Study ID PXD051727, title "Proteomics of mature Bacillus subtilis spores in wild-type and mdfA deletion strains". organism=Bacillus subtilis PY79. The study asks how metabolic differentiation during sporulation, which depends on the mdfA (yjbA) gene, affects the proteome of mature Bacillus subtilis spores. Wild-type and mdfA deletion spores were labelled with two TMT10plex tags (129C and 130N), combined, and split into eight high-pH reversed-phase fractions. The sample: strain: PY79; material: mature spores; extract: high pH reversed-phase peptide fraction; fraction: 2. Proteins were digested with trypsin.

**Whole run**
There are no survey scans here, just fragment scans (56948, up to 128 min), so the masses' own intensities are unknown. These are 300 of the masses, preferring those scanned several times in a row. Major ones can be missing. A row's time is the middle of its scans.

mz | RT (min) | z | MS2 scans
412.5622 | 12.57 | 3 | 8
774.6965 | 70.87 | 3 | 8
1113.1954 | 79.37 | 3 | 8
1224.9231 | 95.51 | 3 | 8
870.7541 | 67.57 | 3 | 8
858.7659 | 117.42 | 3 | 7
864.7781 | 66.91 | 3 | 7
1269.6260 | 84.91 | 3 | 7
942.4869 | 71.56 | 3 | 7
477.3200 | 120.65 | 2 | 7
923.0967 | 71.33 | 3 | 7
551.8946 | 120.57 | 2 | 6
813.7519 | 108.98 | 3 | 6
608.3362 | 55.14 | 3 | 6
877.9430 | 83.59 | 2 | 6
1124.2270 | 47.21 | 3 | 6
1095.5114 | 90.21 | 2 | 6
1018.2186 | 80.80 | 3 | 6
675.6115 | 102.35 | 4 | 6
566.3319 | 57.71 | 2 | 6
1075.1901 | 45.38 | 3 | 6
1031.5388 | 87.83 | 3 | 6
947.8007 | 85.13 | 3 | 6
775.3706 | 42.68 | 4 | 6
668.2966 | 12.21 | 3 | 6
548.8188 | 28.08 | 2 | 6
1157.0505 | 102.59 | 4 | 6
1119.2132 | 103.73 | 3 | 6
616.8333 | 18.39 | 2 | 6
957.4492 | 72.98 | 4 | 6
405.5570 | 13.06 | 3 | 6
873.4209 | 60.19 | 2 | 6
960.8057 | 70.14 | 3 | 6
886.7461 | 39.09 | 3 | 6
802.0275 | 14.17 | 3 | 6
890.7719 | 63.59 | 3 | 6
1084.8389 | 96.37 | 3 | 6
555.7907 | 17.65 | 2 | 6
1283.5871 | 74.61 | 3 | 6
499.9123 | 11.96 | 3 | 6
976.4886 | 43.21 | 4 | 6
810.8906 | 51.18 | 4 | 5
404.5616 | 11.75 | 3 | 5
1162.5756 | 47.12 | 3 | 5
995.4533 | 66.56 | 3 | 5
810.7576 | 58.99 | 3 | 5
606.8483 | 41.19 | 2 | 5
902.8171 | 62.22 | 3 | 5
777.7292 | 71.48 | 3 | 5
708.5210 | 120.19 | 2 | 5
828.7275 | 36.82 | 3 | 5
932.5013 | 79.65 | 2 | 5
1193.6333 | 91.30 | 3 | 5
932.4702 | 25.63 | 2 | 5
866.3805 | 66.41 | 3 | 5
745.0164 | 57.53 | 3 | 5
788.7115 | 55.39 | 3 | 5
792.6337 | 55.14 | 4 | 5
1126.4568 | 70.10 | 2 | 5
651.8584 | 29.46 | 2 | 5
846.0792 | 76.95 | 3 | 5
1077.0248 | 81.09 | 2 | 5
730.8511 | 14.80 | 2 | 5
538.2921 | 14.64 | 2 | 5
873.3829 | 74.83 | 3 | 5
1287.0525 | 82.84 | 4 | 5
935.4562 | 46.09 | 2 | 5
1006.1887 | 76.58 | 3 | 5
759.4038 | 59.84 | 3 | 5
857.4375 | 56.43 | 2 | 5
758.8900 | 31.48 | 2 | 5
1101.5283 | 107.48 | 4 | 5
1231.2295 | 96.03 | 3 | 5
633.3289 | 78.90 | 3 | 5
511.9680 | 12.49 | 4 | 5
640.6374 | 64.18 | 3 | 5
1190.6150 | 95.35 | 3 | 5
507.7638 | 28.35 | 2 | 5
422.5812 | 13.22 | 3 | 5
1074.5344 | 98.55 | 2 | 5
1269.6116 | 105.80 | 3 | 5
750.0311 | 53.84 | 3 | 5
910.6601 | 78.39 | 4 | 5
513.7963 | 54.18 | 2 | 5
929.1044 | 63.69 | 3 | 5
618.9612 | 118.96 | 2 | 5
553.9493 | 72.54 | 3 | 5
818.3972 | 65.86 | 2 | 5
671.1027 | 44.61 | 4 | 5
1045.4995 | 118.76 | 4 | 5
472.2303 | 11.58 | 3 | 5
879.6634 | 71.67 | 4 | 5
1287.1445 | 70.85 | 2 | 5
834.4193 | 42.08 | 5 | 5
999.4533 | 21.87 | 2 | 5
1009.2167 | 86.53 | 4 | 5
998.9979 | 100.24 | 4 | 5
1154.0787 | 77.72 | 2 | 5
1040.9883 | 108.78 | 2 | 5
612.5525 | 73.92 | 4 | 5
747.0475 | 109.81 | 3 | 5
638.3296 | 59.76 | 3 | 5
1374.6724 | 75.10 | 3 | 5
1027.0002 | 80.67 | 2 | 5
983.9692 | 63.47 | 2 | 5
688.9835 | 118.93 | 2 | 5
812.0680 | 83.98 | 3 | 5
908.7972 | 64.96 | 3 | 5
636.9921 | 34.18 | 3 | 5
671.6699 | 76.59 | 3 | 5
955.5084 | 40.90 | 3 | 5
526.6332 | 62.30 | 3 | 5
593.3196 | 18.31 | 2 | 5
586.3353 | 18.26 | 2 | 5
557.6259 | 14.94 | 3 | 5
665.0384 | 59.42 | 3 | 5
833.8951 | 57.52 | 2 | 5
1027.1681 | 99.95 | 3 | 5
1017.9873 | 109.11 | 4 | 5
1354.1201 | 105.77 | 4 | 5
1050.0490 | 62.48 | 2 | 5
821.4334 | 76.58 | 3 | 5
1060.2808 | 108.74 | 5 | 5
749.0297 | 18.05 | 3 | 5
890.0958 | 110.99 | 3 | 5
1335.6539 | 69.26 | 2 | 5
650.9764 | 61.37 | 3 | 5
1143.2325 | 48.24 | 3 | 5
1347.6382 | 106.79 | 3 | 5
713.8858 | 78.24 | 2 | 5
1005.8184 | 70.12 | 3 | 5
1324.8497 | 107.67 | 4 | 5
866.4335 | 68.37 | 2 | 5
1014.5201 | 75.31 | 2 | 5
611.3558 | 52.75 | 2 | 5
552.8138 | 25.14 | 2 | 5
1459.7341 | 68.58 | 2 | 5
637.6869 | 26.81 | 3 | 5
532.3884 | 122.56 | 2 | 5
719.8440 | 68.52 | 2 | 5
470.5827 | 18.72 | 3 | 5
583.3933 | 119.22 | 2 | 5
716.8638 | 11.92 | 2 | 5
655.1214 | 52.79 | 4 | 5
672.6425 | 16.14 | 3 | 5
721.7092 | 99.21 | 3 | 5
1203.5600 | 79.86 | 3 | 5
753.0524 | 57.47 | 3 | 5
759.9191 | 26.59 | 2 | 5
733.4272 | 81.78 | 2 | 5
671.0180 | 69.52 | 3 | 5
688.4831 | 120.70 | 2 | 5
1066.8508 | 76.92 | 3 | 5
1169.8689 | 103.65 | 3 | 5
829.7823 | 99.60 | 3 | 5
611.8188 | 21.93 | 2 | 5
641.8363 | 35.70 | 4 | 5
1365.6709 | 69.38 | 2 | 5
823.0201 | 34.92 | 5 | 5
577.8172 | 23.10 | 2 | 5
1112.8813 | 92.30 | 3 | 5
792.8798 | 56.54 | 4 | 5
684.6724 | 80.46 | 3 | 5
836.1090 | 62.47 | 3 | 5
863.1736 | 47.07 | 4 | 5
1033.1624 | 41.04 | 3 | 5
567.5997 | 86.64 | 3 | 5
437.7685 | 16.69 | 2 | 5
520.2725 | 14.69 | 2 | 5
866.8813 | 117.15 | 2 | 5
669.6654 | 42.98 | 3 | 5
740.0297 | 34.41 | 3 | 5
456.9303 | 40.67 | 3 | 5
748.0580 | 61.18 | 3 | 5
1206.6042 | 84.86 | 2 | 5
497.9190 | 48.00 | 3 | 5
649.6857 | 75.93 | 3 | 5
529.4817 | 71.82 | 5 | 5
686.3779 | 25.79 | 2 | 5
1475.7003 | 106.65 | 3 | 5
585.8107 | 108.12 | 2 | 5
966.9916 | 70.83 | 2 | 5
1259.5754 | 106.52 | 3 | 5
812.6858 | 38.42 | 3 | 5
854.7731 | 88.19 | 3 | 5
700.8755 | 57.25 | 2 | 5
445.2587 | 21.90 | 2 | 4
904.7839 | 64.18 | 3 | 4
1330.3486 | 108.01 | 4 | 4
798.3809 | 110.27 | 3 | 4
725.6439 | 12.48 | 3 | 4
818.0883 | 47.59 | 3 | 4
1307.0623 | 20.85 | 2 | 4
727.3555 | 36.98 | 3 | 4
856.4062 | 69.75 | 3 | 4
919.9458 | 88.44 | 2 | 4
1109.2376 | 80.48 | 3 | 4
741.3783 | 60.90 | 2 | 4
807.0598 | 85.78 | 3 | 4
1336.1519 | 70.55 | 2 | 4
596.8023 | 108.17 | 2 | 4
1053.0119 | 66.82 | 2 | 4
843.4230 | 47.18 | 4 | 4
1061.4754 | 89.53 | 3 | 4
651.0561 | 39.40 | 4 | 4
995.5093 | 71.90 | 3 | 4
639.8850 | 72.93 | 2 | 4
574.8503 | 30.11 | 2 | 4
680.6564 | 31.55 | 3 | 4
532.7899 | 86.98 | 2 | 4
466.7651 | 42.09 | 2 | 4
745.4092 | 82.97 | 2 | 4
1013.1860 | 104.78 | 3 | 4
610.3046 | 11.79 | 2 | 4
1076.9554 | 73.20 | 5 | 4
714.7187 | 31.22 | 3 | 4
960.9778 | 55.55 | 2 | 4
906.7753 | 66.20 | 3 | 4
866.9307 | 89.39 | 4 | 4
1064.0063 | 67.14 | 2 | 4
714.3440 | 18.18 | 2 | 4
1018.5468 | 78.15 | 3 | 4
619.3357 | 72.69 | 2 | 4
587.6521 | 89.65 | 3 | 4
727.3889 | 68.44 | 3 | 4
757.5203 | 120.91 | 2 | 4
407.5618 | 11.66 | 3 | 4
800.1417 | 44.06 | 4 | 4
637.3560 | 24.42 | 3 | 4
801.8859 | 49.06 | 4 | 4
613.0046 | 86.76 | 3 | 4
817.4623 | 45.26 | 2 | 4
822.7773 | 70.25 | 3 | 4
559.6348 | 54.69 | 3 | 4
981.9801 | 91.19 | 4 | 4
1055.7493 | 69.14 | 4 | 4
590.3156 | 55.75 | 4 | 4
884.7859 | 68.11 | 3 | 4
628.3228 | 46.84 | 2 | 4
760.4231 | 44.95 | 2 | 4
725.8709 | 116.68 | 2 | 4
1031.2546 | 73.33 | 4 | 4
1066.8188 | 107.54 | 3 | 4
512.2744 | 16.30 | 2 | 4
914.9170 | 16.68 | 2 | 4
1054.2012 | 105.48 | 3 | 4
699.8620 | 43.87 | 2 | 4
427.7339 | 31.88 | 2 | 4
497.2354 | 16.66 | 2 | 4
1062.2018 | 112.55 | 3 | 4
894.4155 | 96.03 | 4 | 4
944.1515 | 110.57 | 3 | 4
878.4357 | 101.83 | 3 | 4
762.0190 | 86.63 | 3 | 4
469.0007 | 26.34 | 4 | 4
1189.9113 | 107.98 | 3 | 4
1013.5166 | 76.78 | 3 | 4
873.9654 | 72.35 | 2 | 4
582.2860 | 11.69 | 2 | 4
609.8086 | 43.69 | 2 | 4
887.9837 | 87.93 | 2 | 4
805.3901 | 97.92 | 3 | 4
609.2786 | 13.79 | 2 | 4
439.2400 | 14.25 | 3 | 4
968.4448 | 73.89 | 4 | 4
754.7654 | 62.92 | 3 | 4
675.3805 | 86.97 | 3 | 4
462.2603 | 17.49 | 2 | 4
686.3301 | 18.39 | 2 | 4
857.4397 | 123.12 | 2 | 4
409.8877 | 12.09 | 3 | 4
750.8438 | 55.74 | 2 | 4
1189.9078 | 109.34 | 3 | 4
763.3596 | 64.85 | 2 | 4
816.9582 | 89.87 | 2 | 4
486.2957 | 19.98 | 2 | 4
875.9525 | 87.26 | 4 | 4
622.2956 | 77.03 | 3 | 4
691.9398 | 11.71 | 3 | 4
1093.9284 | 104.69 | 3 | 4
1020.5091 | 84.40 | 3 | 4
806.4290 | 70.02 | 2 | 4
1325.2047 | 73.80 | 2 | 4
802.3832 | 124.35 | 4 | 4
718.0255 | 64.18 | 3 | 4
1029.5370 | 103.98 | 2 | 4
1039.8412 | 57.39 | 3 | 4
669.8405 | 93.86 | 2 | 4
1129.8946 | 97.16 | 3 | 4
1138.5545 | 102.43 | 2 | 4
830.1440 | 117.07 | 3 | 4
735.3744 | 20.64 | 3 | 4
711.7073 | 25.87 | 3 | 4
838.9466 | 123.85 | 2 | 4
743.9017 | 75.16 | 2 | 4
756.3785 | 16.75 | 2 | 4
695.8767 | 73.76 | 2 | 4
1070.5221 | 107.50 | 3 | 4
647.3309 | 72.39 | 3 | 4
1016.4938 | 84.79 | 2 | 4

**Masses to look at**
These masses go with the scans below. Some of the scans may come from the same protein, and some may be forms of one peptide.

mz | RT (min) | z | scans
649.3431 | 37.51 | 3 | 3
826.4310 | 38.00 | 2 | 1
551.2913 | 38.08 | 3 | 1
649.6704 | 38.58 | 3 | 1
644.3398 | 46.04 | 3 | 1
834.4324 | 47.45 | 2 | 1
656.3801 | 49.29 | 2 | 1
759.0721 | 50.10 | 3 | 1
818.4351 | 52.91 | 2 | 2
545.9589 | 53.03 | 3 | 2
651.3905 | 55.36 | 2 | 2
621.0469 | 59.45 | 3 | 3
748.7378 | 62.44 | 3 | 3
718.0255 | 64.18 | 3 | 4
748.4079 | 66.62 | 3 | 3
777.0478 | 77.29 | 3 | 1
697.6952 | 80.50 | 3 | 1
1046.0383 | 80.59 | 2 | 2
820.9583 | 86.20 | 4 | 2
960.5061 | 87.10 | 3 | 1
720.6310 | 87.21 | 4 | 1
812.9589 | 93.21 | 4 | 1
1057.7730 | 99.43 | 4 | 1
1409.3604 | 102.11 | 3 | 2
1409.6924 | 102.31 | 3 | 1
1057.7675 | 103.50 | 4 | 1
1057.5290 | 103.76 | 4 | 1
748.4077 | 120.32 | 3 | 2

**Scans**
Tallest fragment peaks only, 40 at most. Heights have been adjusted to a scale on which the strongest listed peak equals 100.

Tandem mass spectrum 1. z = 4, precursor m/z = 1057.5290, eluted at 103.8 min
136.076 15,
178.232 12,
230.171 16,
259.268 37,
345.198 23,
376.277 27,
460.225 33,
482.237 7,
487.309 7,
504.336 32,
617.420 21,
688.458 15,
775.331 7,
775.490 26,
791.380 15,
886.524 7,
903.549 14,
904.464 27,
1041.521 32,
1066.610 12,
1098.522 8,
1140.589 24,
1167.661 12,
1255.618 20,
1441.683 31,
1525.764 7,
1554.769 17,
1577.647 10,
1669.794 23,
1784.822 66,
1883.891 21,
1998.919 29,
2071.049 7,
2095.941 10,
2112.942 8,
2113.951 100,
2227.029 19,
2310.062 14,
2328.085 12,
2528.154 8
Peak identities:
376.277  y1 +K(+229.16)
504.336  y2 +Q
617.420  y3 +I
688.458  y4 +A
775.490  y5 +S
903.549  y6 +Q
1066.610  y7 +Y
1167.661  y8 +T
345.198  b1 +(+229.16)-N(+0.98)
460.225  b2 +D
791.380  b5 +PYA
904.464  b6 +L
1041.521  b7 +H
1140.589  b8 +V
487.309  y2-NH3
886.524  y6-NH3
2095.941  b17-NH3
2310.062  b19-NH3
136.076  imm(Y)
230.171  intact tag
Potential peptides: {"(+229.16)-N(+0.98)DPYALHVNGEIDDVDDITAEQLYETYQSAIQK(+229.16)": 0.90}

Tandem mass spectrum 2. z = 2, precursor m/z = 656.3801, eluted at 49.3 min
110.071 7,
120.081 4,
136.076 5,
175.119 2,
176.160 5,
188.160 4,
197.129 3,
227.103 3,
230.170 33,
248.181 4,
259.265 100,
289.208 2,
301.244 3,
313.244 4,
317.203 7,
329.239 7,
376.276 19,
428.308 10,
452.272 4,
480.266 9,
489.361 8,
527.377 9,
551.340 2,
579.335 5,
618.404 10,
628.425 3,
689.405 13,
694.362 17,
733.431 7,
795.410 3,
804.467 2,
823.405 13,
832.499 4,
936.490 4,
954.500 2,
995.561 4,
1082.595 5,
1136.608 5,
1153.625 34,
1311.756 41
Peak identities:
376.276  y1 +K(+229.16)
489.361  y2 +L
618.404  y3 +E
733.431  y4 +N(+0.98)
832.499  y5 +V
995.561  y6 +Y
317.203  b1 +(+229.16)-S
480.266  b2 +Y
579.335  b3 +V
694.362  b4 +N(+0.98)
823.405  b5 +E
936.490  b6 +L
289.208  a1
452.272  a2
551.340  a3
795.410  a5
1311.756  p
136.076  imm(Y)
230.170  intact tag
Potential peptides: {"(+229.16)-SYVN(+0.98)ELK(+229.16)": 0.99}

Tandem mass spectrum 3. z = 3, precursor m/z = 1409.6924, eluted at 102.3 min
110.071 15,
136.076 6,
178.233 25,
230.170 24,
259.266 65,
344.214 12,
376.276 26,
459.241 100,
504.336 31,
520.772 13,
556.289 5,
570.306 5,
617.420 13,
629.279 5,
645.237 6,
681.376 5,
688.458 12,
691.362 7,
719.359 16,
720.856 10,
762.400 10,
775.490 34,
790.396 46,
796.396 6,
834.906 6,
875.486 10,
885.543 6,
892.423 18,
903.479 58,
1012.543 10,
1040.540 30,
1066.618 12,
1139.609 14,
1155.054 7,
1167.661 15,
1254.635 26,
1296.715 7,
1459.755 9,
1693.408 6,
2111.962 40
The same neutral mass as scan 1, at another charge. A modification may sit on another residue here, which would move the fragments between the two sites. Shared peaks include that scan's y1, y2, y3, y4, y5, y7 and y8.
Peak identities:
376.276  y1 +K(+229.16)
504.336  y2 +Q
617.420  y3 +I
688.458  y4 +A
775.490  y5 +S
1066.618  y7 +YQ
1167.661  y8 +T
1459.755  y10 +YE
344.214  b1 +(+229.16)-N
459.241  b2 +D
556.289  b3 +P
719.359  b4 +Y
790.396  b5 +A
903.479  b6 +L
1040.540  b7 +H
520.772  b7²⁺
1139.609  b8 +V
570.306  b8²⁺
1254.635  b9 +N(+0.98)
720.856  b11²⁺ +GE
834.906  b13²⁺ +ID
892.423  b14²⁺ +D
885.543  y6-H2O
1155.054  b19-H2O²⁺
691.362  a4
762.400  a5
875.486  a6
1012.543  a7
681.376  PYALHV internal
110.071  imm(H)
136.076  imm(Y)
230.170  intact tag
Potential peptides: {"(+229.16)-NDPYALHVN(+0.98)GEIDDVDDITAEQLYETYQSAIQK(+229.16)": 0.99}

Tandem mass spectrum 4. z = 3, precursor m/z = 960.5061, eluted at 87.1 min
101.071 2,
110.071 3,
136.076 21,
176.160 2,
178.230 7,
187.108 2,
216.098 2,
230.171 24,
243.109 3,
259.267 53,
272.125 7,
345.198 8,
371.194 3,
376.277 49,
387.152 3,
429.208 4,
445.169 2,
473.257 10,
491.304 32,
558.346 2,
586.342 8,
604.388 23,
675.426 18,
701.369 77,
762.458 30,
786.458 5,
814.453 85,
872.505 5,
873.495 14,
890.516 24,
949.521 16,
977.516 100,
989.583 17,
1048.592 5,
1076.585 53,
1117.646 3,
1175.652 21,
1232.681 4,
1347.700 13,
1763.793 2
Peak identities:
376.277  y1 +K(+229.16)
491.304  y2 +D
604.388  y3 +I
675.426  y4 +A
762.458  y5 +S
890.516  y6 +Q
989.583  y7 +V
1117.646  y8 +Q
345.198  b1 +(+229.16)-D
473.257  b2 +Q
586.342  b3 +L
701.369  b4 +D
814.453  b5 +L
977.516  b6 +Y
1076.585  b7 +V
1175.652  b8 +V
1232.681  b9 +G
1347.700  b10 +D
872.505  y6-H2O
873.495  y6-NH3
558.346  a3
786.458  a5
949.521  a6
1048.592  a7
216.098  QS internal
243.109  NQ internal
272.125  VGD internal
371.194  VVGD internal
387.152  GDVD internal
429.208  SNQV internal
445.169  DSNQ internal
101.071  imm(Q)
136.076  imm(Y)
230.171  intact tag
Potential peptides: {"(+229.16)-DQLDLYVVGDVDSNQVQSAIDK(+229.16)": 0.99}

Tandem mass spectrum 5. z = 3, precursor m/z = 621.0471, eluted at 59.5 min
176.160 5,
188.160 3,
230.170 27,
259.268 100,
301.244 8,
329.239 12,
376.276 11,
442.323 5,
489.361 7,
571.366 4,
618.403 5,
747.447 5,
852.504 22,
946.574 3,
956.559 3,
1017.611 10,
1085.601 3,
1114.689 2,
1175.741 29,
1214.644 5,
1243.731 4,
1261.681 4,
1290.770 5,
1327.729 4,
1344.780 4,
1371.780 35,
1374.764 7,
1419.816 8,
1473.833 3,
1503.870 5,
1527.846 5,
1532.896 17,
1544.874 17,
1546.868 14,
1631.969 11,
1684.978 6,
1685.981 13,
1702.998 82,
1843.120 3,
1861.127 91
Peak identities:
376.276  y1 +K(+229.16)
489.361  y2 +I
618.403  y3 +E
747.447  y4 +E
1175.741  y6 +AK(+229.16)
1290.770  y7 +D
1419.816  y8 +E
1532.896  y9 +I
329.239  b1 +(+229.16)-V
442.323  b2 +I
571.366  b3 +E
1114.689  b6 +DAK(+229.16)
1243.731  b7 +E
301.244  a1
1861.127  p
230.170  intact tag
Potential peptides: {"(+229.16)-VIEDAK(+229.16)EEIK(+229.16)": 0.99}

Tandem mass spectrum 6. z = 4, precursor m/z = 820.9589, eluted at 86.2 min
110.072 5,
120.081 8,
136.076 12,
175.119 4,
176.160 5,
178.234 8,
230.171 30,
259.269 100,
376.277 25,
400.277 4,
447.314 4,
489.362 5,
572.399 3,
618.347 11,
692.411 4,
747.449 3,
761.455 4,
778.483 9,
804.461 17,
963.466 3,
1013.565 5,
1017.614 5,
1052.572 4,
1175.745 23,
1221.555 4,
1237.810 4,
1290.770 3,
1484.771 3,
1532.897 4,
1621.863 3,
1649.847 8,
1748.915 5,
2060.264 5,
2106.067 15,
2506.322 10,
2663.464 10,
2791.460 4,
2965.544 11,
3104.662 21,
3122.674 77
Relative to scan 5, the neutral mass is about 1419.69 Da heavier. Shared peaks include that scan's y1, y2, y4, y6, y7 and y9. Shifted by that mass: that scan's b1 to 1748.915 (b11 here).
Peak identities:
376.277  y1 +K(+229.16)
489.362  y2 +I
747.449  y4 +EE
1175.745  y6 +AK(+229.16)
1290.770  y7 +D
1532.897  y9 +IE
2060.264  y12 +AK(+229.16)V
2663.464  y17
400.277  b2 +(+229.16)-GL
618.347  b3 +W(+31.99)
963.466  b6 +SEE
1221.555  b8 +EE
1649.847  b10 +AK(+229.16)
1748.915  b11 +V
2106.067  b14 +IED
230.171  intact tag
Potential peptides: {"(+229.16)-GLW(+31.99)SEEEEAK(+229.16)VIEDAK(+229.16)EEIK(+229.16)": 0.90}

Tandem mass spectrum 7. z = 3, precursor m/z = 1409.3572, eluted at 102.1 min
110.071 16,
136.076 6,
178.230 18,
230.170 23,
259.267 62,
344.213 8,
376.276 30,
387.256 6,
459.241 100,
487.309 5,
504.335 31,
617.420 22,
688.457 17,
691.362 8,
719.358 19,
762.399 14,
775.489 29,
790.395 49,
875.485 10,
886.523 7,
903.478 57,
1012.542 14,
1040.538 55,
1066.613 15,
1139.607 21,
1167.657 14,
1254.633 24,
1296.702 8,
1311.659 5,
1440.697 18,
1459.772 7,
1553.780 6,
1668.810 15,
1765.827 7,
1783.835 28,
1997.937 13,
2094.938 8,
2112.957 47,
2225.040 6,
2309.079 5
Against scan 3, this peptide measures about 1.01 Da lighter. Shared peaks include that scan's y1, y2, y3, y4, y5, y7, y8 and y10.
Peak identities:
376.276  y1 +K(+229.16)
504.335  y2 +Q
617.420  y3 +I
688.457  y4 +A
775.489  y5 +S
1066.613  y7 +YQ
1167.657  y8 +T
1296.702  y9 +E
1459.772  y10 +Y
344.213  b1 +(+229.16)-N
459.241  b2 +D
719.358  b4 +PY
790.395  b5 +A
903.478  b6 +L
1040.538  b7 +H
1139.607  b8 +V
487.309  y2-NH3
886.523  y6-NH3
1765.827  b14-NH3
2094.938  b17-NH3
2309.079  b19-NH3
691.362  a4
762.399  a5
875.485  a6
1012.542  a7
110.071  imm(H)
136.076  imm(Y)
230.170  intact tag
Potential peptides: {"(+229.16)-NDPYALHVNGEIDDVDDITAEQLYETYQSAIQK(+229.16)": 0.90}

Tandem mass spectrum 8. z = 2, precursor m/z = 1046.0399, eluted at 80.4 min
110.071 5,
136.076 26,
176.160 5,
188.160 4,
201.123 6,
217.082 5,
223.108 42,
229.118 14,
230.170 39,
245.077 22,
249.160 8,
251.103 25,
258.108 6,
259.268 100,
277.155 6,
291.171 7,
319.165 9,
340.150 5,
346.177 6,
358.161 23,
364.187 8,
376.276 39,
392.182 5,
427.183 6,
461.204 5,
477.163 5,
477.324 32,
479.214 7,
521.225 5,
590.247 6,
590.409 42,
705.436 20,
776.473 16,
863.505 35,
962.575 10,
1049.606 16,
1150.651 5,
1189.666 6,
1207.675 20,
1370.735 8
Peak identities:
376.276  y1 +K(+229.16)
477.324  y2 +T
590.409  y3 +L
705.436  y4 +D
776.473  y5 +A
863.505  y6 +S
962.575  y7 +V
1049.606  y8 +S
1150.651  y9 +T
1207.675  y10 +G
1370.735  y11 +Y
251.103  b2 +SY
364.187  b3 +L
479.214  b4 +D
1189.666  y10-H2O
346.177  b3-H2O
461.204  b4-H2O
590.247  b5-H2O
223.108  a2
201.123  LD-CO internal
217.082  DE-CO internal
229.118  LD internal
245.077  DE internal
249.160  YL-CO internal
277.155  YL internal
340.150  LDE-H2O internal
358.161  LDE internal
392.182  YLD internal
521.225  YLDE internal
136.076  imm(Y)
230.170  intact tag
Potential peptides: {"SYLDELYGTSVSADLTK(+229.16)": 0.99}

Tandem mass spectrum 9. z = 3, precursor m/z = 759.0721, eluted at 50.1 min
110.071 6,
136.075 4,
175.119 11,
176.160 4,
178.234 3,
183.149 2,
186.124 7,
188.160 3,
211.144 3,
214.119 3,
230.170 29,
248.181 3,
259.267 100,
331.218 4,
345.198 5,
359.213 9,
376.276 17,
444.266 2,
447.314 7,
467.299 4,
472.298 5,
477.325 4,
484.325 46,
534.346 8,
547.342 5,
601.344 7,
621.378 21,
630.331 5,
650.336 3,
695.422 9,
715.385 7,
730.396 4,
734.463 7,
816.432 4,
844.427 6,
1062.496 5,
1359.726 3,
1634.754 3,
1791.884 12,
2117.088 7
Peak identities:
175.119  y1 +R
484.325  y4 +PLV
359.213  b1 +(+229.16)-E
472.298  b2 +I
601.344  b3 +E
715.385  b4 +N
844.427  b5 +E
1062.496  b6 +W(+31.99)
1791.884  b10
467.299  y4-NH3
331.218  a1
816.432  a5
730.396  EQK(+229.16)D internal
230.170  intact tag
Potential peptides: {"(+229.16)-EIENEW(+31.99)EQK(+229.16)DPLVR": 0.90}

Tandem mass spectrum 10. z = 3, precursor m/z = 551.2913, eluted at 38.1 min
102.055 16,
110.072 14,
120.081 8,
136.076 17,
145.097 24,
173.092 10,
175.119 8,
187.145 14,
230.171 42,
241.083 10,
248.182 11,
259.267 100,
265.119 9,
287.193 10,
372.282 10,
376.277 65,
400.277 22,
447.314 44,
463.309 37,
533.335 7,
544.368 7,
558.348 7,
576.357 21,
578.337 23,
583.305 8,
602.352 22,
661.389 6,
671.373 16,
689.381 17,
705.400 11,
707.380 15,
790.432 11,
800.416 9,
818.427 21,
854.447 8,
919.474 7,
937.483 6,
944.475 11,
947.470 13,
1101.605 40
Peak identities:
376.277  y1 +K(+229.16)
447.314  y2 +A
576.357  y3 +E
705.400  y4 +E
287.193  b1 +(+229.16)-G
400.277  b2 +L
602.352  b3 +W(+15.99)
689.381  b4 +S
818.427  b5 +E
947.470  b6 +E
558.348  y3-H2O
671.373  b4-H2O
800.416  b5-H2O
372.282  a2
661.389  a4
790.432  a5
919.474  a6
102.055  imm(E)
230.171  intact tag
Potential peptides: {"(+229.16)-GLW(+15.99)SEEEEAK(+229.16)": 0.90}

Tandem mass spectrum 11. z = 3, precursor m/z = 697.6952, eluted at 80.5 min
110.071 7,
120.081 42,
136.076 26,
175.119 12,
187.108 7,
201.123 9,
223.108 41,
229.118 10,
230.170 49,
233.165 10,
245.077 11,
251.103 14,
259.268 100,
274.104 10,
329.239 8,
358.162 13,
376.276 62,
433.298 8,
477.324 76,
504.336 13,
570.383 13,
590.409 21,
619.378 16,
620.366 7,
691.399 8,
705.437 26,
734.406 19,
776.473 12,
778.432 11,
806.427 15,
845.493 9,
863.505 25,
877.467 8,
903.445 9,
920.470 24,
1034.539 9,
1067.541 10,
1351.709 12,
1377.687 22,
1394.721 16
The same neutral mass as scan 8, at another charge and at about the same time. Recurring here: that scan's b2, y1, y2, y3, y4, y5 and y6.
Peak identities:
376.276  y1 +K(+229.16)
477.324  y2 +T
590.409  y3 +L
705.437  y4 +D
776.473  y5 +A
863.505  y6 +S
251.103  b2 +SY
845.493  y6-H2O
223.108  a2
274.104  SAD internal
358.162  LDE internal
136.076  imm(Y)
230.170  intact tag
Potential peptides: {"SYLDELYGTSVSADLTK(+229.16)": 0.90}

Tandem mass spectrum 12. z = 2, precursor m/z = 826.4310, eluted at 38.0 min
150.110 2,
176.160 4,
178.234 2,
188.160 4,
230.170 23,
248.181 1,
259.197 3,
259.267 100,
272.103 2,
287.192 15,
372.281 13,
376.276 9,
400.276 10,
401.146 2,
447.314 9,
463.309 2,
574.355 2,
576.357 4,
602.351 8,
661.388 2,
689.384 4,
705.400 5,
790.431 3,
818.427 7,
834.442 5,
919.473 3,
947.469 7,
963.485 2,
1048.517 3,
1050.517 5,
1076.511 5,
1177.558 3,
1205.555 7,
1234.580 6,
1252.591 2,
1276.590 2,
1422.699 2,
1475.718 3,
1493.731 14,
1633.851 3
Same neutral mass as scan 10, in a different charge state and at about the same time. Recurring here: scan 10's b3, b4, b5, b6, y1, y2, y3 and y4.
Peak identities:
376.276  y1 +K(+229.16)
447.314  y2 +A
576.357  y3 +E
705.400  y4 +E
834.442  y5 +E
963.485  y6 +E
1050.517  y7 +S
1252.591  y8 +W(+15.99)
287.192  b1 +(+229.16)-G
400.276  b2 +L
602.351  b3 +W(+15.99)
689.384  b4 +S
818.427  b5 +E
947.469  b6 +E
1076.511  b7 +E
1205.555  b8 +E
1276.590  b9 +A
1234.580  y8-H2O
259.197  a1
372.281  a2
574.355  a3
661.388  a4
790.431  a5
919.473  a6
1048.517  a7
1177.558  a8
230.170  intact tag
Potential peptides: {"(+229.16)-GLW(+15.99)SEEEEAK(+229.16)": 0.90}

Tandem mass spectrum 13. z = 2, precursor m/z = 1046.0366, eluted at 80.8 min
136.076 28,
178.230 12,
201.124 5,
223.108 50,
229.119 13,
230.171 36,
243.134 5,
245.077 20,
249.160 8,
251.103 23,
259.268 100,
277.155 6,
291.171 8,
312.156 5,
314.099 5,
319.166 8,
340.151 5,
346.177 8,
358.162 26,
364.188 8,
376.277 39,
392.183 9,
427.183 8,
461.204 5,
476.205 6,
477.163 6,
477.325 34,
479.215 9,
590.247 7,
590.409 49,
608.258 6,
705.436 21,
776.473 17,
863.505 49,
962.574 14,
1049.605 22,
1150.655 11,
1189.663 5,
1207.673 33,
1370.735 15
Same neutral mass as scan 11, in a different charge state and at about the same time. The peaks in common include that scan's b2, y1, y2, y3, y4, y5 and y6.
Peak identities:
376.277  y1 +K(+229.16)
477.325  y2 +T
590.409  y3 +L
705.436  y4 +D
776.473  y5 +A
863.505  y6 +S
962.574  y7 +V
1049.605  y8 +S
1150.655  y9 +T
1207.673  y10 +G
1370.735  y11 +Y
251.103  b2 +SY
364.188  b3 +L
479.215  b4 +D
608.258  b5 +E
1189.663  y10-H2O
346.177  b3-H2O
461.204  b4-H2O
590.247  b5-H2O
223.108  a2
201.124  LD-CO internal
229.119  LD internal
243.134  EL internal
245.077  DE internal
249.160  YL-CO internal
277.155  YL internal
340.151  LDE-H2O internal
358.162  LDE internal
392.183  YLD internal
136.076  imm(Y)
230.171  intact tag
Potential peptides: {"SYLDELYGTSVSADLTK(+229.16)": 0.99}

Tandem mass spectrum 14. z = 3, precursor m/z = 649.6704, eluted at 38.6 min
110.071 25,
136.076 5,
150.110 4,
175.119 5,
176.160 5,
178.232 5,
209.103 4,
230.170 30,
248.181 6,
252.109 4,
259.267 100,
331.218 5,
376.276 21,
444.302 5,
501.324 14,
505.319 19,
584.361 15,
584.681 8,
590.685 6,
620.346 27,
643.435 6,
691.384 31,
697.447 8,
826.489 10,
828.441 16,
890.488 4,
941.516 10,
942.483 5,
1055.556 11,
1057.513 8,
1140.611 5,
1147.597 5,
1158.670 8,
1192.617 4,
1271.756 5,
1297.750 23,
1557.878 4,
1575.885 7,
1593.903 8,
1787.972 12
Peak identities:
376.276  y1 +K(+229.16)
505.319  y2 +E
620.346  y3 +D
691.384  y4 +A
828.441  y5 +H
942.483  y6 +N
1057.513  y7 +N(+0.98)
331.218  b1 +(+229.16)-T
444.302  b2 +L
501.324  b3 +G
890.488  b6 +M(+15.99)IE
584.361  b4-CH4SO
697.447  b5-CH4SO
826.489  b6-CH4SO
941.516  b7-CH4SO
1055.556  b8-CH4SO
1192.617  b9-CH4SO
110.071  imm(H)
230.170  intact tag
Potential peptides: {"(+229.16)-TLGM(+15.99)IEN(+0.98)NHADEK(+229.16)": 0.80, "(+229.16)-TLGM(+15.99)IENN(+0.98)HADEK(+229.16)": 0.15}
Too few site-determining ions to place the modification firmly.

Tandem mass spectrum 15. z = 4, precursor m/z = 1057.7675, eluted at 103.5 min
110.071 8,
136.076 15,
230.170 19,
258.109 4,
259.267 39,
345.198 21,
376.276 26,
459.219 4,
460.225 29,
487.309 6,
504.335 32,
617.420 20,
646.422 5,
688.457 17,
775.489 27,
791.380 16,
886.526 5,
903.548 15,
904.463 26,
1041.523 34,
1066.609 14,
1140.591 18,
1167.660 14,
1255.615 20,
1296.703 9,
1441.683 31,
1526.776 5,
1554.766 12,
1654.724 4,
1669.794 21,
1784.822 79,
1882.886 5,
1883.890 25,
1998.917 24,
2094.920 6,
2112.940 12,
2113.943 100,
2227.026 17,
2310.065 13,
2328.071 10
Compared with scan 1, the neutral mass is about 0.95 Da heavier. Shared peaks include that scan's y1, y2, y3, y4, y5, y6, y7 and y8.
Peak identities:
376.276  y1 +K(+229.16)
504.335  y2 +Q
617.420  y3 +I
688.457  y4 +A
775.489  y5 +S
903.548  y6 +Q
1066.609  y7 +Y
1167.660  y8 +T
1296.703  y9 +E
345.198  b1 +(+229.16)-N(+0.98)
460.225  b2 +D
791.380  b5 +PYA
904.463  b6 +L
1041.523  b7 +H
1140.591  b8 +V
1255.615  b9 +N(+0.98)
1441.683  b11 +GE
1554.766  b12 +I
1669.794  b13 +D
1784.822  b14 +D
1883.890  b15 +V
1998.917  b16 +D
2113.943  b17 +D
2227.026  b18 +I
2328.071  b19 +T
487.309  y2-NH3
886.526  y6-NH3
2310.065  b19-H2O
1526.776  a12
258.109  EQ internal
110.071  imm(H)
136.076  imm(Y)
230.170  intact tag
Potential peptides: {"(+229.16)-N(+0.98)DPYALHVN(+0.98)GEIDDVDDITAEQLYETYQSAIQK(+229.16)": 0.99}

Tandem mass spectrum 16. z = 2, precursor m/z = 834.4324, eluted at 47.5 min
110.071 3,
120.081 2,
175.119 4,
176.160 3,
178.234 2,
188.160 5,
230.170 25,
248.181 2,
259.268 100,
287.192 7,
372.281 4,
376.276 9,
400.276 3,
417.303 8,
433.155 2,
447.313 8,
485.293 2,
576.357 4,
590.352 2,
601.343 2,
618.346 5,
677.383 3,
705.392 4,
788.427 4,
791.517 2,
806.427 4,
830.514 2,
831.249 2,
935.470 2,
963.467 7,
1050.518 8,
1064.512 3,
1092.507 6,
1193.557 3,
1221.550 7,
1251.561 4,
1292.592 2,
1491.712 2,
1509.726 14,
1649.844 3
Relative to scan 6, the neutral mass is about 1612.96 Da lighter. The peaks in common include scan 6's b2, b3, b6, b8 and y1. Shifted by that mass: that scan's y12 to 447.313 (y2 here), y17 to 1050.518 (y7 here).
Peak identities:
376.276  y1 +K(+229.16)
447.313  y2 +A
576.357  y3 +E
1050.518  y7
287.192  b1 +(+229.16)-G
400.276  b2 +L
618.346  b3 +W(+31.99)
963.467  b6 +SEE
1092.507  b7 +E
1221.550  b8 +E
1292.592  b9 +A
1251.561  y8-NH3
372.281  a2
590.352  a3
935.470  a6
1064.512  a7
1193.557  a8
230.170  intact tag
Potential peptides: {"(+229.16)-GLW(+31.99)SEEEEAK(+229.16)": 0.90}

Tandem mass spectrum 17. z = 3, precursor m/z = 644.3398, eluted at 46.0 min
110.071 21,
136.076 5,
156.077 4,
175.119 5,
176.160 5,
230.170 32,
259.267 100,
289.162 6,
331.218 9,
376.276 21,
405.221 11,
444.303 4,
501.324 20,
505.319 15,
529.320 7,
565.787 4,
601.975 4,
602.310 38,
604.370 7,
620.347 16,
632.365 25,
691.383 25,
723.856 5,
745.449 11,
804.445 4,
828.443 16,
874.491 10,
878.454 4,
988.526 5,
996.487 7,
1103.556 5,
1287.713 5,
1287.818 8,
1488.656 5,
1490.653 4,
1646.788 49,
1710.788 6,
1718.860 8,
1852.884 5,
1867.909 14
Peak identities:
376.276  y1 +K(+229.16)
505.319  y2 +E
620.347  y3 +D
691.383  y4 +A
828.443  y5 +H
331.218  b1 +(+229.16)-T
444.303  b2 +L
501.324  b3 +G
632.365  b4 +M
745.449  b5 +I
874.491  b6 +E
988.526  b7 +N
1103.556  b8 +N(+0.98)
604.370  a4
110.071  imm(H)
230.170  intact tag
Potential peptides: {"(+229.16)-TLGMIENN(+0.98)HADEK(+229.16)": 0.55, "(+229.16)-TLGMIENNHADEK(+229.16) with an M+1 precursor": 0.25, "(+229.16)-TLGMIEN(+0.98)NHADEK(+229.16)": 0.05}
The 1 Da shift has two readings: isotope or deamidation.

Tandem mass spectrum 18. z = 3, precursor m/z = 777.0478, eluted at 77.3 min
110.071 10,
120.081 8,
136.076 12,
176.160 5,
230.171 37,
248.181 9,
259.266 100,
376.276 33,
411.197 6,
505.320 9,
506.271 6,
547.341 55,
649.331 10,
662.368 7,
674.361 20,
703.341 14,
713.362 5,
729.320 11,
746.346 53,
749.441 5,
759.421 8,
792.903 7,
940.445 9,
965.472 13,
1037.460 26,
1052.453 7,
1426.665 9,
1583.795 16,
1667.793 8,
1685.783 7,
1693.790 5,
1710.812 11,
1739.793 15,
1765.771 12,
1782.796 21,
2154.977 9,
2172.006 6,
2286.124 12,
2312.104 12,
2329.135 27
Peak identities: -
Potential peptides: unassigned

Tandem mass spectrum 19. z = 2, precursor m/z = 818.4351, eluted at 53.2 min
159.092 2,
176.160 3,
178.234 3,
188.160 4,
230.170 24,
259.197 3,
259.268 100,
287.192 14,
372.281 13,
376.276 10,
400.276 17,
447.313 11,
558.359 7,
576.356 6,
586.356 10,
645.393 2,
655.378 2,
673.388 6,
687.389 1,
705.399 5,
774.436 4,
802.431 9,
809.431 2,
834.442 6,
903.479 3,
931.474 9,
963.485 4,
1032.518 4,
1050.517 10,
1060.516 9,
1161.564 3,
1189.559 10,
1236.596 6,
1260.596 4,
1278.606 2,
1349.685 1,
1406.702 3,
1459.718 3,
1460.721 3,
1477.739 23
Relative to scan 12, the neutral mass is about 15.99 Da lighter. Recurring here: scan 12's b2, y1, y2, y3, y4, y5, y6 and y7. Shifted by that mass: that scan's b3 to 586.356, b4 to 673.388, b5 to 802.431, b6 to 931.474, b7 to 1060.516.
Peak identities:
376.276  y1 +K(+229.16)
447.313  y2 +A
576.356  y3 +E
705.399  y4 +E
834.442  y5 +E
963.485  y6 +E
1050.517  y7 +S
1236.596  y8 +W
1349.685  y9 +L
287.192  b1 +(+229.16)-G
400.276  b2 +L
586.356  b3 +W
673.388  b4 +S
802.431  b5 +E
931.474  b6 +E
1060.516  b7 +E
1189.559  b8 +E
1260.596  b9 +A
687.389  y4-H2O
655.378  b4-H2O
259.197  a1
372.281  a2
558.359  a3
645.393  a4
774.436  a5
903.479  a6
1032.518  a7
1161.564  a8
809.431  p-H2O²⁺
159.092  imm(W)
230.170  intact tag
Potential peptides: {"(+229.16)-GLWSEEEEAK(+229.16)": 0.99}

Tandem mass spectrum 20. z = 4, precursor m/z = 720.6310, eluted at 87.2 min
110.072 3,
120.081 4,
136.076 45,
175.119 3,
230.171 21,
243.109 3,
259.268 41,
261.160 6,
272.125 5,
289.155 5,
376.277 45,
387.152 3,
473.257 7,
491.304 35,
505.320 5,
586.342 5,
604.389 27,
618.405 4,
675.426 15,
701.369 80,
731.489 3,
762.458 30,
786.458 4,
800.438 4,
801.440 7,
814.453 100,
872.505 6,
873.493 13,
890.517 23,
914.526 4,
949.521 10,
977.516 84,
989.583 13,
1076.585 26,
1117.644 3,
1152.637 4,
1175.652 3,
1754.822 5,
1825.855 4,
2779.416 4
The same neutral mass as scan 4, at another charge and at about the same time. The peaks in common include scan 4's y1, y2, y3, y4, y5, y6, y7 and y8.
Peak identities:
376.277  y1 +K(+229.16)
491.304  y2 +D
604.389  y3 +I
675.426  y4 +A
762.458  y5 +S
890.517  y6 +Q
989.583  y7 +V
1117.644  y8 +Q
473.257  b2 +(+229.16)-DQ
586.342  b3 +L
701.369  b4 +D
814.453  b5 +L
977.516  b6 +Y
1076.585  b7 +V
1175.652  b8 +V
872.505  y6-H2O
873.493  y6-NH3
786.458  a5
949.521  a6
243.109  NQ internal
272.125  VGD internal
387.152  GDVD internal
136.076  imm(Y)
230.171  intact tag
Potential peptides: {"(+229.16)-DQLDLYVVGDVDSNQVQSAIDK(+229.16)": 0.99}

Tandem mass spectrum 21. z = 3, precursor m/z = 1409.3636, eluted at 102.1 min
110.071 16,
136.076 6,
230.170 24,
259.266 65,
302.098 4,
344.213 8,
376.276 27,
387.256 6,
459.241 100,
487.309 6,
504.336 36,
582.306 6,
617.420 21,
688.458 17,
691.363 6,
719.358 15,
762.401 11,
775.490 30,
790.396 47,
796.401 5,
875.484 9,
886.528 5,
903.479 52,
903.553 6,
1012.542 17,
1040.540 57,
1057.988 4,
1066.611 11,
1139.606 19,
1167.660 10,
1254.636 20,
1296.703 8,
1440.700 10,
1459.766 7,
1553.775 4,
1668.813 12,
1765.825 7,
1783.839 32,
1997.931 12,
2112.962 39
Same precursor as scan 7 and at about the same time. Recurring here: that scan's y2, y3, y4, y5, y7, y8, y9 and y10.
Peak identities:
376.276  y1 +K(+229.16)
504.336  y2 +Q
617.420  y3 +I
688.458  y4 +A
775.490  y5 +S
903.553  y6 +Q
1066.611  y7 +Y
1167.660  y8 +T
1296.703  y9 +E
1459.766  y10 +Y
344.213  b1 +(+229.16)-N
459.241  b2 +D
719.358  b4 +PY
790.396  b5 +A
903.479  b6 +L
1040.540  b7 +H
1139.606  b8 +V
487.309  y2-NH3
886.528  y6-NH3
1765.825  b14-NH3
691.363  a4
762.401  a5
875.484  a6
1012.542  a7
582.306  PYALH internal
110.071  imm(H)
136.076  imm(Y)
230.170  intact tag
Potential peptides: {"(+229.16)-NDPYALHVNGEIDDVDDITAEQLYETYQSAIQK(+229.16)": 0.99}

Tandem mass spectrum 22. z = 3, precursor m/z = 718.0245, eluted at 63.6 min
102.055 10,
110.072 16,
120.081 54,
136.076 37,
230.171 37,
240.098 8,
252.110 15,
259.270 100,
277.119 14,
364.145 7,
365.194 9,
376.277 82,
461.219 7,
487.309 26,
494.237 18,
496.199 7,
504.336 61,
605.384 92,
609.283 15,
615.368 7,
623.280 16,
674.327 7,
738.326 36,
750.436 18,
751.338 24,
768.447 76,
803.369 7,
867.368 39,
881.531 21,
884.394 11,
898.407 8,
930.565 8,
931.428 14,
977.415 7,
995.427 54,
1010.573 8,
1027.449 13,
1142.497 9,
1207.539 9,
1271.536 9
Peak identities:
376.277  y1 +K(+229.16)
504.336  y2 +Q
605.384  y3 +T
768.447  y4 +Y
881.531  y5 +I
1010.573  y6 +E
496.199  b4
609.283  b5 +L
738.326  b6 +E
867.368  b7 +E
995.427  b8 +Q
1142.497  b9 +F
1271.536  b10 +E
487.309  y2-NH3
750.436  y4-H2O
364.145  b3-H2O
674.327  b6-CH4SO
803.369  b7-CH4SO
931.428  b8-CH4SO
977.415  b8-H2O
1207.539  b10-CH4SO
252.110  HN internal
277.119  FE internal
365.194  HNL internal
494.237  HNLE internal
102.055  imm(E)
110.072  imm(H)
120.081  imm(F)
136.076  imm(Y)
230.171  intact tag
Potential peptides: {"M(+15.99)PHNLEEQFEIYTQK(+229.16)": 0.98}

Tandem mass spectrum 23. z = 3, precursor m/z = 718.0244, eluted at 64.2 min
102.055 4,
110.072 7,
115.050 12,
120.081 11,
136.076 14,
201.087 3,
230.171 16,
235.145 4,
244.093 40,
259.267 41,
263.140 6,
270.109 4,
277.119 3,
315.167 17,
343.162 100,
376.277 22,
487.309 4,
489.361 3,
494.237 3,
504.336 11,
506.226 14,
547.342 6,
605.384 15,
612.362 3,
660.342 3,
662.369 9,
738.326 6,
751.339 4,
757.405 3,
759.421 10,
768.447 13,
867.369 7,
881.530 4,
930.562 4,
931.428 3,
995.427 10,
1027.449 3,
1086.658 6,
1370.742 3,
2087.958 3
Same precursor as scan 22. Shared peaks include that scan's b6, b7, b8, y1, y2, y3, y4 and y5.
Peak identities:
376.277  y1 +K(+229.16)
504.336  y2 +Q
605.384  y3 +T
768.447  y4 +Y
881.530  y5 +I
738.326  b6
867.369  b7 +E
995.427  b8 +Q
487.309  y2-NH3
931.428  b8-CH4SO
494.237  HNLE internal
102.055  imm(E)
110.072  imm(H)
120.081  imm(F)
136.076  imm(Y)
230.171  intact tag
Potential peptides: {"M(+15.99)PHNLEEQFEIYTQK(+229.16)": 0.95}

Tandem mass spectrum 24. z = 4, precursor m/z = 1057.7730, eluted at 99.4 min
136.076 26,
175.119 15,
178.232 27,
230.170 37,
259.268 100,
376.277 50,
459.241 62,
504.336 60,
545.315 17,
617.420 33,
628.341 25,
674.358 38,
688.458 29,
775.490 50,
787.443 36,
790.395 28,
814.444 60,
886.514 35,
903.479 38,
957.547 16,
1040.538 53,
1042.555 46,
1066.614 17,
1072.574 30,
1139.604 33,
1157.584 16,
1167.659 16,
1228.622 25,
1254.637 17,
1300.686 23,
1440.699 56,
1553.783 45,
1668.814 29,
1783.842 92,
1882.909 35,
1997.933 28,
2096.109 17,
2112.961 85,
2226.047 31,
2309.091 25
Peak identities:
376.277  y1 +K(+229.16)
504.336  y2 +Q
617.420  y3 +I
688.458  y4 +A
775.490  y5 +S
1066.614  y7 +YQ
1167.659  y8 +T
459.241  b2 +(+229.16)-ND
790.395  b5 +PYA
903.479  b6 +L
1040.538  b7 +H
1139.604  b8 +V
1254.637  b9 +N(+0.98)
1440.699  b11 +GE
1553.783  b12 +I
1668.814  b13 +D
1783.842  b14 +D
1882.909  b15 +V
1997.933  b16 +D
2112.961  b17 +D
2226.047  b18 +I
886.514  y6-NH3
2309.091  b19-H2O
136.076  imm(Y)
230.170  intact tag
Potential peptides: {"(+229.16)-NDPYALHVN(+0.98)GEIDDVDDITAEQLYETYQSAIQK(+229.16) with an M+1 precursor": 0.90}

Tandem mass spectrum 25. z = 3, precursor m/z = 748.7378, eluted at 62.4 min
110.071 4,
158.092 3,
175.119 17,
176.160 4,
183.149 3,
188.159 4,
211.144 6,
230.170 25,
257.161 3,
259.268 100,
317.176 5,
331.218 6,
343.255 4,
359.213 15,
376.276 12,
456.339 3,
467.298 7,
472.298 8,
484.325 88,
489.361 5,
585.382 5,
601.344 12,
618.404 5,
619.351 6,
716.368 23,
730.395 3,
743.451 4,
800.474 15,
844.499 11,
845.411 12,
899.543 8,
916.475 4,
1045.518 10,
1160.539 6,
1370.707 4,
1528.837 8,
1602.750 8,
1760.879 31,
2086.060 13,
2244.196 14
Against scan 9, the neutral mass is about 31.00 Da lighter. Recurring here: that scan's b1, b2, b3, y1 and y4. Shifted by that mass: that scan's b10 to 1760.879.
Peak identities:
175.119  y1 +R
484.325  y4 +PLV
1528.837  y10
359.213  b1 +(+229.16)-E
472.298  b2 +I
601.344  b3 +E
716.368  b4 +N(+0.98)
845.411  b5 +E
1160.539  b7 +WE
1760.879  b10 +QK(+229.16)D
158.092  y1-NH3
257.161  y2-NH3
467.298  y4-NH3
331.218  a1
2244.196  p
183.149  PL-CO internal
211.144  PL internal
730.395  EQK(+229.16)D internal
230.170  intact tag
Potential peptides: {"(+229.16)-EIEN(+0.98)EWEQK(+229.16)DPLVR": 0.99}

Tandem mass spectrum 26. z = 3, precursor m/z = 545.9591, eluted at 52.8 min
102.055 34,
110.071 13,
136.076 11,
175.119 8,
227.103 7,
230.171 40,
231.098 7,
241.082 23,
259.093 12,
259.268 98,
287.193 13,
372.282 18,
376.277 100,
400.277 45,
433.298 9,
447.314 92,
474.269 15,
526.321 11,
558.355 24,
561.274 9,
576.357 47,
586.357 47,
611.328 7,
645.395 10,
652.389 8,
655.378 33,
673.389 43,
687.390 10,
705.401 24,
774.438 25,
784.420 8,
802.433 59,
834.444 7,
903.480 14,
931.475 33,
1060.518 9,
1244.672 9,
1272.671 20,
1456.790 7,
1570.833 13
The same neutral mass as scan 19, in a different charge state and at about the same time. Shared peaks include that scan's b5, b6, b7, y1, y2, y3, y4 and y5.
Peak identities:
376.277  y1 +K(+229.16)
447.314  y2 +A
576.357  y3 +E
705.401  y4 +E
834.444  y5 +E
287.193  b1 +(+229.16)-G
400.277  b2 +L
586.357  b3 +W
673.389  b4 +S
802.433  b5 +E
931.475  b6 +E
1060.518  b7 +E
687.390  y4-H2O
655.378  b4-H2O
784.420  b5-H2O
372.282  a2
645.395  a4
774.438  a5
903.480  a6
231.098  EE-CO internal
241.082  EE-H2O internal
259.093  EE internal
102.055  imm(E)
230.171  intact tag
Potential peptides: {"(+229.16)-GLWSEEEEAK(+229.16)": 0.99}

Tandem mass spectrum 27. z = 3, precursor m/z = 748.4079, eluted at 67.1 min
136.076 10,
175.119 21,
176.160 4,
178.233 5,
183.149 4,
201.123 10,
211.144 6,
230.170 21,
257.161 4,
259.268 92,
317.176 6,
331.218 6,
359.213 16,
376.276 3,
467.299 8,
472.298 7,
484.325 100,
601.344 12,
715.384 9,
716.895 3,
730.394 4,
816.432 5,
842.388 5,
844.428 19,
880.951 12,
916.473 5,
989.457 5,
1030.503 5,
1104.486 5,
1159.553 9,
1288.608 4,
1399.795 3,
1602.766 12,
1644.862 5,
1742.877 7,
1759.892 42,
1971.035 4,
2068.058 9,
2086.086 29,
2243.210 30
Relative to scan 25, this peptide measures about 0.99 Da lighter. The peaks in common include scan 25's b1, b2, b3, y1 and y4. Shifted by that mass: scan 25's b4 to 715.384, b5 to 844.428, b7 to 1159.553, b10 to 1759.892.
Peak identities:
175.119  y1 +R
484.325  y4 +PLV
1399.795  y9
359.213  b1 +(+229.16)-E
472.298  b2 +I
601.344  b3 +E
715.384  b4 +N
844.428  b5 +E
1030.503  b6 +W
1159.553  b7 +E
1644.862  b9 +QK(+229.16)
1759.892  b10 +D
257.161  y2-NH3
467.299  y4-NH3
1742.877  b10-NH3
331.218  a1
816.432  a5
2243.210  p
183.149  PL-CO internal
211.144  PL internal
730.394  EQK(+229.16)D internal
230.170  intact tag
Potential peptides: {"(+229.16)-EIENEWEQK(+229.16)DPLVR": 0.99}

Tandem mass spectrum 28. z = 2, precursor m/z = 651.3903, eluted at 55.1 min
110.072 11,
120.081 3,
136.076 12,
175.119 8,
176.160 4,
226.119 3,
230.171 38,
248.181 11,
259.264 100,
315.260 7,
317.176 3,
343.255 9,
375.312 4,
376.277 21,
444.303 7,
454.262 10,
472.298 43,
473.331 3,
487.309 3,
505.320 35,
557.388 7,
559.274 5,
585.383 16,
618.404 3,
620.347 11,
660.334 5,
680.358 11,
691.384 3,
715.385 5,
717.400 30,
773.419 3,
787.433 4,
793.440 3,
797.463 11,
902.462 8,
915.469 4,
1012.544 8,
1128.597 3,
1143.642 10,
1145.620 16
Peak identities:
376.277  y1 +K(+229.16)
505.320  y2 +E
620.347  y3 +N(+0.98)
717.400  y4 +P
343.255  b1 +(+229.16)-L
472.298  b2 +E
585.383  b3 +I
797.463  b5 +PN(+0.98)
487.309  y2-H2O
315.260  a1
444.303  a2
557.388  a3
230.171  intact tag
Potential peptides: {"(+229.16)-LEIPN(+0.98)EK(+229.16)": 0.99}

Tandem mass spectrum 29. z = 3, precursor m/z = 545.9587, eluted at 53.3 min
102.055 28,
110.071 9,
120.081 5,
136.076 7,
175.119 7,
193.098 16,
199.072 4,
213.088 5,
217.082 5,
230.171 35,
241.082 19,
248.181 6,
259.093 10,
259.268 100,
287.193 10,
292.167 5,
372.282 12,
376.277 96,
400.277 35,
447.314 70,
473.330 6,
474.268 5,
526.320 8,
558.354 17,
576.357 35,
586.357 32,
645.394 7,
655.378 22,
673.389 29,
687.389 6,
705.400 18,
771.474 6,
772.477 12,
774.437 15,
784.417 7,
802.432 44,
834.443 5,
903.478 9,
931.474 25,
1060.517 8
Same precursor as scan 26. Recurring here: that scan's b5, b6, b7, y1, y2, y3, y4 and y5.
Peak identities:
376.277  y1 +K(+229.16)
447.314  y2 +A
576.357  y3 +E
705.400  y4 +E
834.443  y5 +E
287.193  b1 +(+229.16)-G
400.277  b2 +L
586.357  b3 +W
673.389  b4 +S
802.432  b5 +E
931.474  b6 +E
1060.517  b7 +E
687.389  y4-H2O
655.378  b4-H2O
784.417  b5-H2O
372.282  a2
645.394  a4
774.437  a5
903.478  a6
199.072  SE-H2O internal
217.082  SE internal
241.082  EE-H2O internal
259.093  EE internal
102.055  imm(E)
230.171  intact tag
Potential peptides: {"(+229.16)-GLWSEEEEAK(+229.16)": 0.99}

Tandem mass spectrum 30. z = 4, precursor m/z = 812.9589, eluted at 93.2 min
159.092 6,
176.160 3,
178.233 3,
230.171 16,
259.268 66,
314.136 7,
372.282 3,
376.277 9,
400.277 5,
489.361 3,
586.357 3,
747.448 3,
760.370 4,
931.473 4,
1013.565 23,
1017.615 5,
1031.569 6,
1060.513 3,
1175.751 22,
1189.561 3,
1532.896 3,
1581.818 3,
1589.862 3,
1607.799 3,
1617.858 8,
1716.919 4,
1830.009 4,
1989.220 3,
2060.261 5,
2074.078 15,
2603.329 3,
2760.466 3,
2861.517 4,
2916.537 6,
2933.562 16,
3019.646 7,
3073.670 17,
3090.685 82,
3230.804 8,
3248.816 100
Compared with scan 6, this peptide measures about 32.00 Da lighter. The peaks in common include scan 6's b2, y1, y2, y4, y6, y9 and y12. Shifted by that mass: that scan's b3 to 586.357, b6 to 931.473, b8 to 1189.561, b10 to 1617.858, b11 to 1716.919.
Peak identities:
376.277  y1 +K(+229.16)
489.361  y2 +I
747.448  y4 +EE
1175.751  y6 +AK(+229.16)
1532.896  y9 +IED
1989.220  y11 +K(+229.16)V
2060.261  y12 +A
400.277  b2 +(+229.16)-GL
586.357  b3 +W
931.473  b6 +SEE
1060.513  b7 +E
1189.561  b8 +E
1617.858  b10 +AK(+229.16)
1716.919  b11 +V
1830.009  b12 +I
2074.078  b14 +ED
2760.466  b18
372.282  a2
1589.862  a10
3248.816  p
159.092  imm(W)
230.171  intact tag
Potential peptides: {"(+229.16)-GLWSEEEEAK(+229.16)VIEDAK(+229.16)EEIK(+229.16)": 0.99}

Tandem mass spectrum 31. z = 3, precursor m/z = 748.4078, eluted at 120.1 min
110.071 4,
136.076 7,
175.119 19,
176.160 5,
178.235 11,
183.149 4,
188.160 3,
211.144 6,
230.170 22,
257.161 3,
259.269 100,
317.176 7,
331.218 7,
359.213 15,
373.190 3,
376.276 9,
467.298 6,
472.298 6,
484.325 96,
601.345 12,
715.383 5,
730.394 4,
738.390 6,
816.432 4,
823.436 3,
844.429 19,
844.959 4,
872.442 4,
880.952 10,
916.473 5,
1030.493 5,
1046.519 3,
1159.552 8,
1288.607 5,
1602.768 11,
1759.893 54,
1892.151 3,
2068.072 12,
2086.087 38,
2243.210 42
The same precursor as scan 27, but 53 min later. Recurring here: scan 27's b2, b3, b4, b5, b7, b10, y1 and y4.
Peak identities:
175.119  y1 +R
484.325  y4 +PLV
359.213  b1 +(+229.16)-E
472.298  b2 +I
601.345  b3 +E
715.383  b4 +N
844.429  b5 +E
1159.552  b7 +WE
1759.893  b10 +QK(+229.16)D
257.161  y2-NH3
467.298  y4-NH3
331.218  a1
816.432  a5
2243.210  p
183.149  PL-CO internal
211.144  PL internal
730.394  EQK(+229.16)D internal
230.170  intact tag
Potential peptides: {"(+229.16)-EIENEWEQK(+229.16)DPLVR": 0.99}

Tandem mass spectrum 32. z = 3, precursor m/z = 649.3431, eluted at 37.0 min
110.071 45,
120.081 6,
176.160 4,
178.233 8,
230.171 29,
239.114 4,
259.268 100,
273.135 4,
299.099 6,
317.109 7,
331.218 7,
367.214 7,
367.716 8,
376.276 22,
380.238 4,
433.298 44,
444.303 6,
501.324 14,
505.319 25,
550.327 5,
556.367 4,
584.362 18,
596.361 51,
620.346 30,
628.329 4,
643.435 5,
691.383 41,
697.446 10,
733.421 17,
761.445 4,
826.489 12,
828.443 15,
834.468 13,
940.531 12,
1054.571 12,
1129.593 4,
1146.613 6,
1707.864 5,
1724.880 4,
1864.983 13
Peak identities:
376.276  y1 +K(+229.16)
505.319  y2 +E
620.346  y3 +D
691.383  y4 +A
828.443  y5 +H
331.218  b1 +(+229.16)-T
444.303  b2 +L
501.324  b3 +G
761.445  b5 +M(+15.99)I
584.362  b4-CH4SO
697.446  b5-CH4SO
826.489  b6-CH4SO
940.531  b7-CH4SO
1054.571  b8-CH4SO
110.071  imm(H)
230.171  intact tag
Potential peptides: {"(+229.16)-TLGM(+15.99)IENNHADEK(+229.16)": 0.99}

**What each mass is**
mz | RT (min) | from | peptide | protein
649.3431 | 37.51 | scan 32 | (+229.16)-TLGM(+15.99)IENNHADEK(+229.16) | ymfF
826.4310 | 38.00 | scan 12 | (+229.16)-GLW(+15.99)SEEEEAK(+229.16) | pdhA
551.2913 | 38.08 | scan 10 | (+229.16)-GLW(+15.99)SEEEEAK(+229.16) | pdhA
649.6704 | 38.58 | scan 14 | (+229.16)-TLGM(+15.99)IEN(+0.98)NHADEK(+229.16) (site uncertain) | ymfF
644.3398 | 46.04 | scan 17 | (+229.16)-TLGMIENN(+0.98)HADEK(+229.16) (uncertain) | ymfF
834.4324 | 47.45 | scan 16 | (+229.16)-GLW(+31.99)SEEEEAK(+229.16) | pdhA
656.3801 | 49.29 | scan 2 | (+229.16)-SYVN(+0.98)ELK(+229.16) | ymfF
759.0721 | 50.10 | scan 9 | (+229.16)-EIENEW(+31.99)EQK(+229.16)DPLVR | pdhA
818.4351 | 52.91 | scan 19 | (+229.16)-GLWSEEEEAK(+229.16) | pdhA
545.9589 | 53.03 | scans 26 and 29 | (+229.16)-GLWSEEEEAK(+229.16) | pdhA
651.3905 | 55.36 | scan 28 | (+229.16)-LEIPN(+0.98)EK(+229.16) | ymfF
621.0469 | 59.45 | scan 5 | (+229.16)-VIEDAK(+229.16)EEIK(+229.16) | pdhA
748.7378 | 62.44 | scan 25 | (+229.16)-EIEN(+0.98)EWEQK(+229.16)DPLVR | pdhA
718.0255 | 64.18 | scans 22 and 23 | M(+15.99)PHNLEEQFEIYTQK(+229.16) | pdhA
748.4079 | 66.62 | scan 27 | (+229.16)-EIENEWEQK(+229.16)DPLVR | pdhA
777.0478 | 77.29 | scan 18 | unassigned | -
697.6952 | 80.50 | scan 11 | SYLDELYGTSVSADLTK(+229.16) | ymfF
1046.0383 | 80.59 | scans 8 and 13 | SYLDELYGTSVSADLTK(+229.16) | ymfF
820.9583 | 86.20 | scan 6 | (+229.16)-GLW(+31.99)SEEEEAK(+229.16)VIEDAK(+229.16)EEIK(+229.16) | pdhA
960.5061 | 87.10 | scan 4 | (+229.16)-DQLDLYVVGDVDSNQVQSAIDK(+229.16) | ymfF
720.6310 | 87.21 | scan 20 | (+229.16)-DQLDLYVVGDVDSNQVQSAIDK(+229.16) | ymfF
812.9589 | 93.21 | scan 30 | (+229.16)-GLWSEEEEAK(+229.16)VIEDAK(+229.16)EEIK(+229.16) | pdhA
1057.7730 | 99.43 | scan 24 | (+229.16)-NDPYALHVN(+0.98)GEIDDVDDITAEQLYETYQSAIQK(+229.16) with an M+1 precursor | ymfF
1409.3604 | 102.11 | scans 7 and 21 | (+229.16)-NDPYALHVNGEIDDVDDITAEQLYETYQSAIQK(+229.16) | ymfF
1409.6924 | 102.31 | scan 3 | (+229.16)-NDPYALHVN(+0.98)GEIDDVDDITAEQLYETYQSAIQK(+229.16) | ymfF
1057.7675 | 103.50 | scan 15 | (+229.16)-N(+0.98)DPYALHVN(+0.98)GEIDDVDDITAEQLYETYQSAIQK(+229.16) | ymfF
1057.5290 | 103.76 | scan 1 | (+229.16)-N(+0.98)DPYALHVNGEIDDVDDITAEQLYETYQSAIQK(+229.16) | ymfF
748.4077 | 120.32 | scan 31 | (+229.16)-EIENEWEQK(+229.16)DPLVR | pdhA

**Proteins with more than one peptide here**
- Scans 1, 2, 3, 4, 7, 8, 11, 13, 14, 15, 17, 20, 21, 24, 28 and 32: 6 peptides of Probable inactive metalloprotease YmfF (ymfF, O31764). These scans cover residues 2-8, 67-83, 94-100, 168-222 and 230-242 of its 426 residues.
- Scans 5, 6, 9, 10, 12, 16, 19, 22, 23, 25, 26, 27, 29, 30 and 31: 5 peptides of Pyruvate dehydrogenase E1 component subunit alpha (pdhA, P21881). These scans cover residues 288-301, 310-329 and 354-368 of its 371 residues.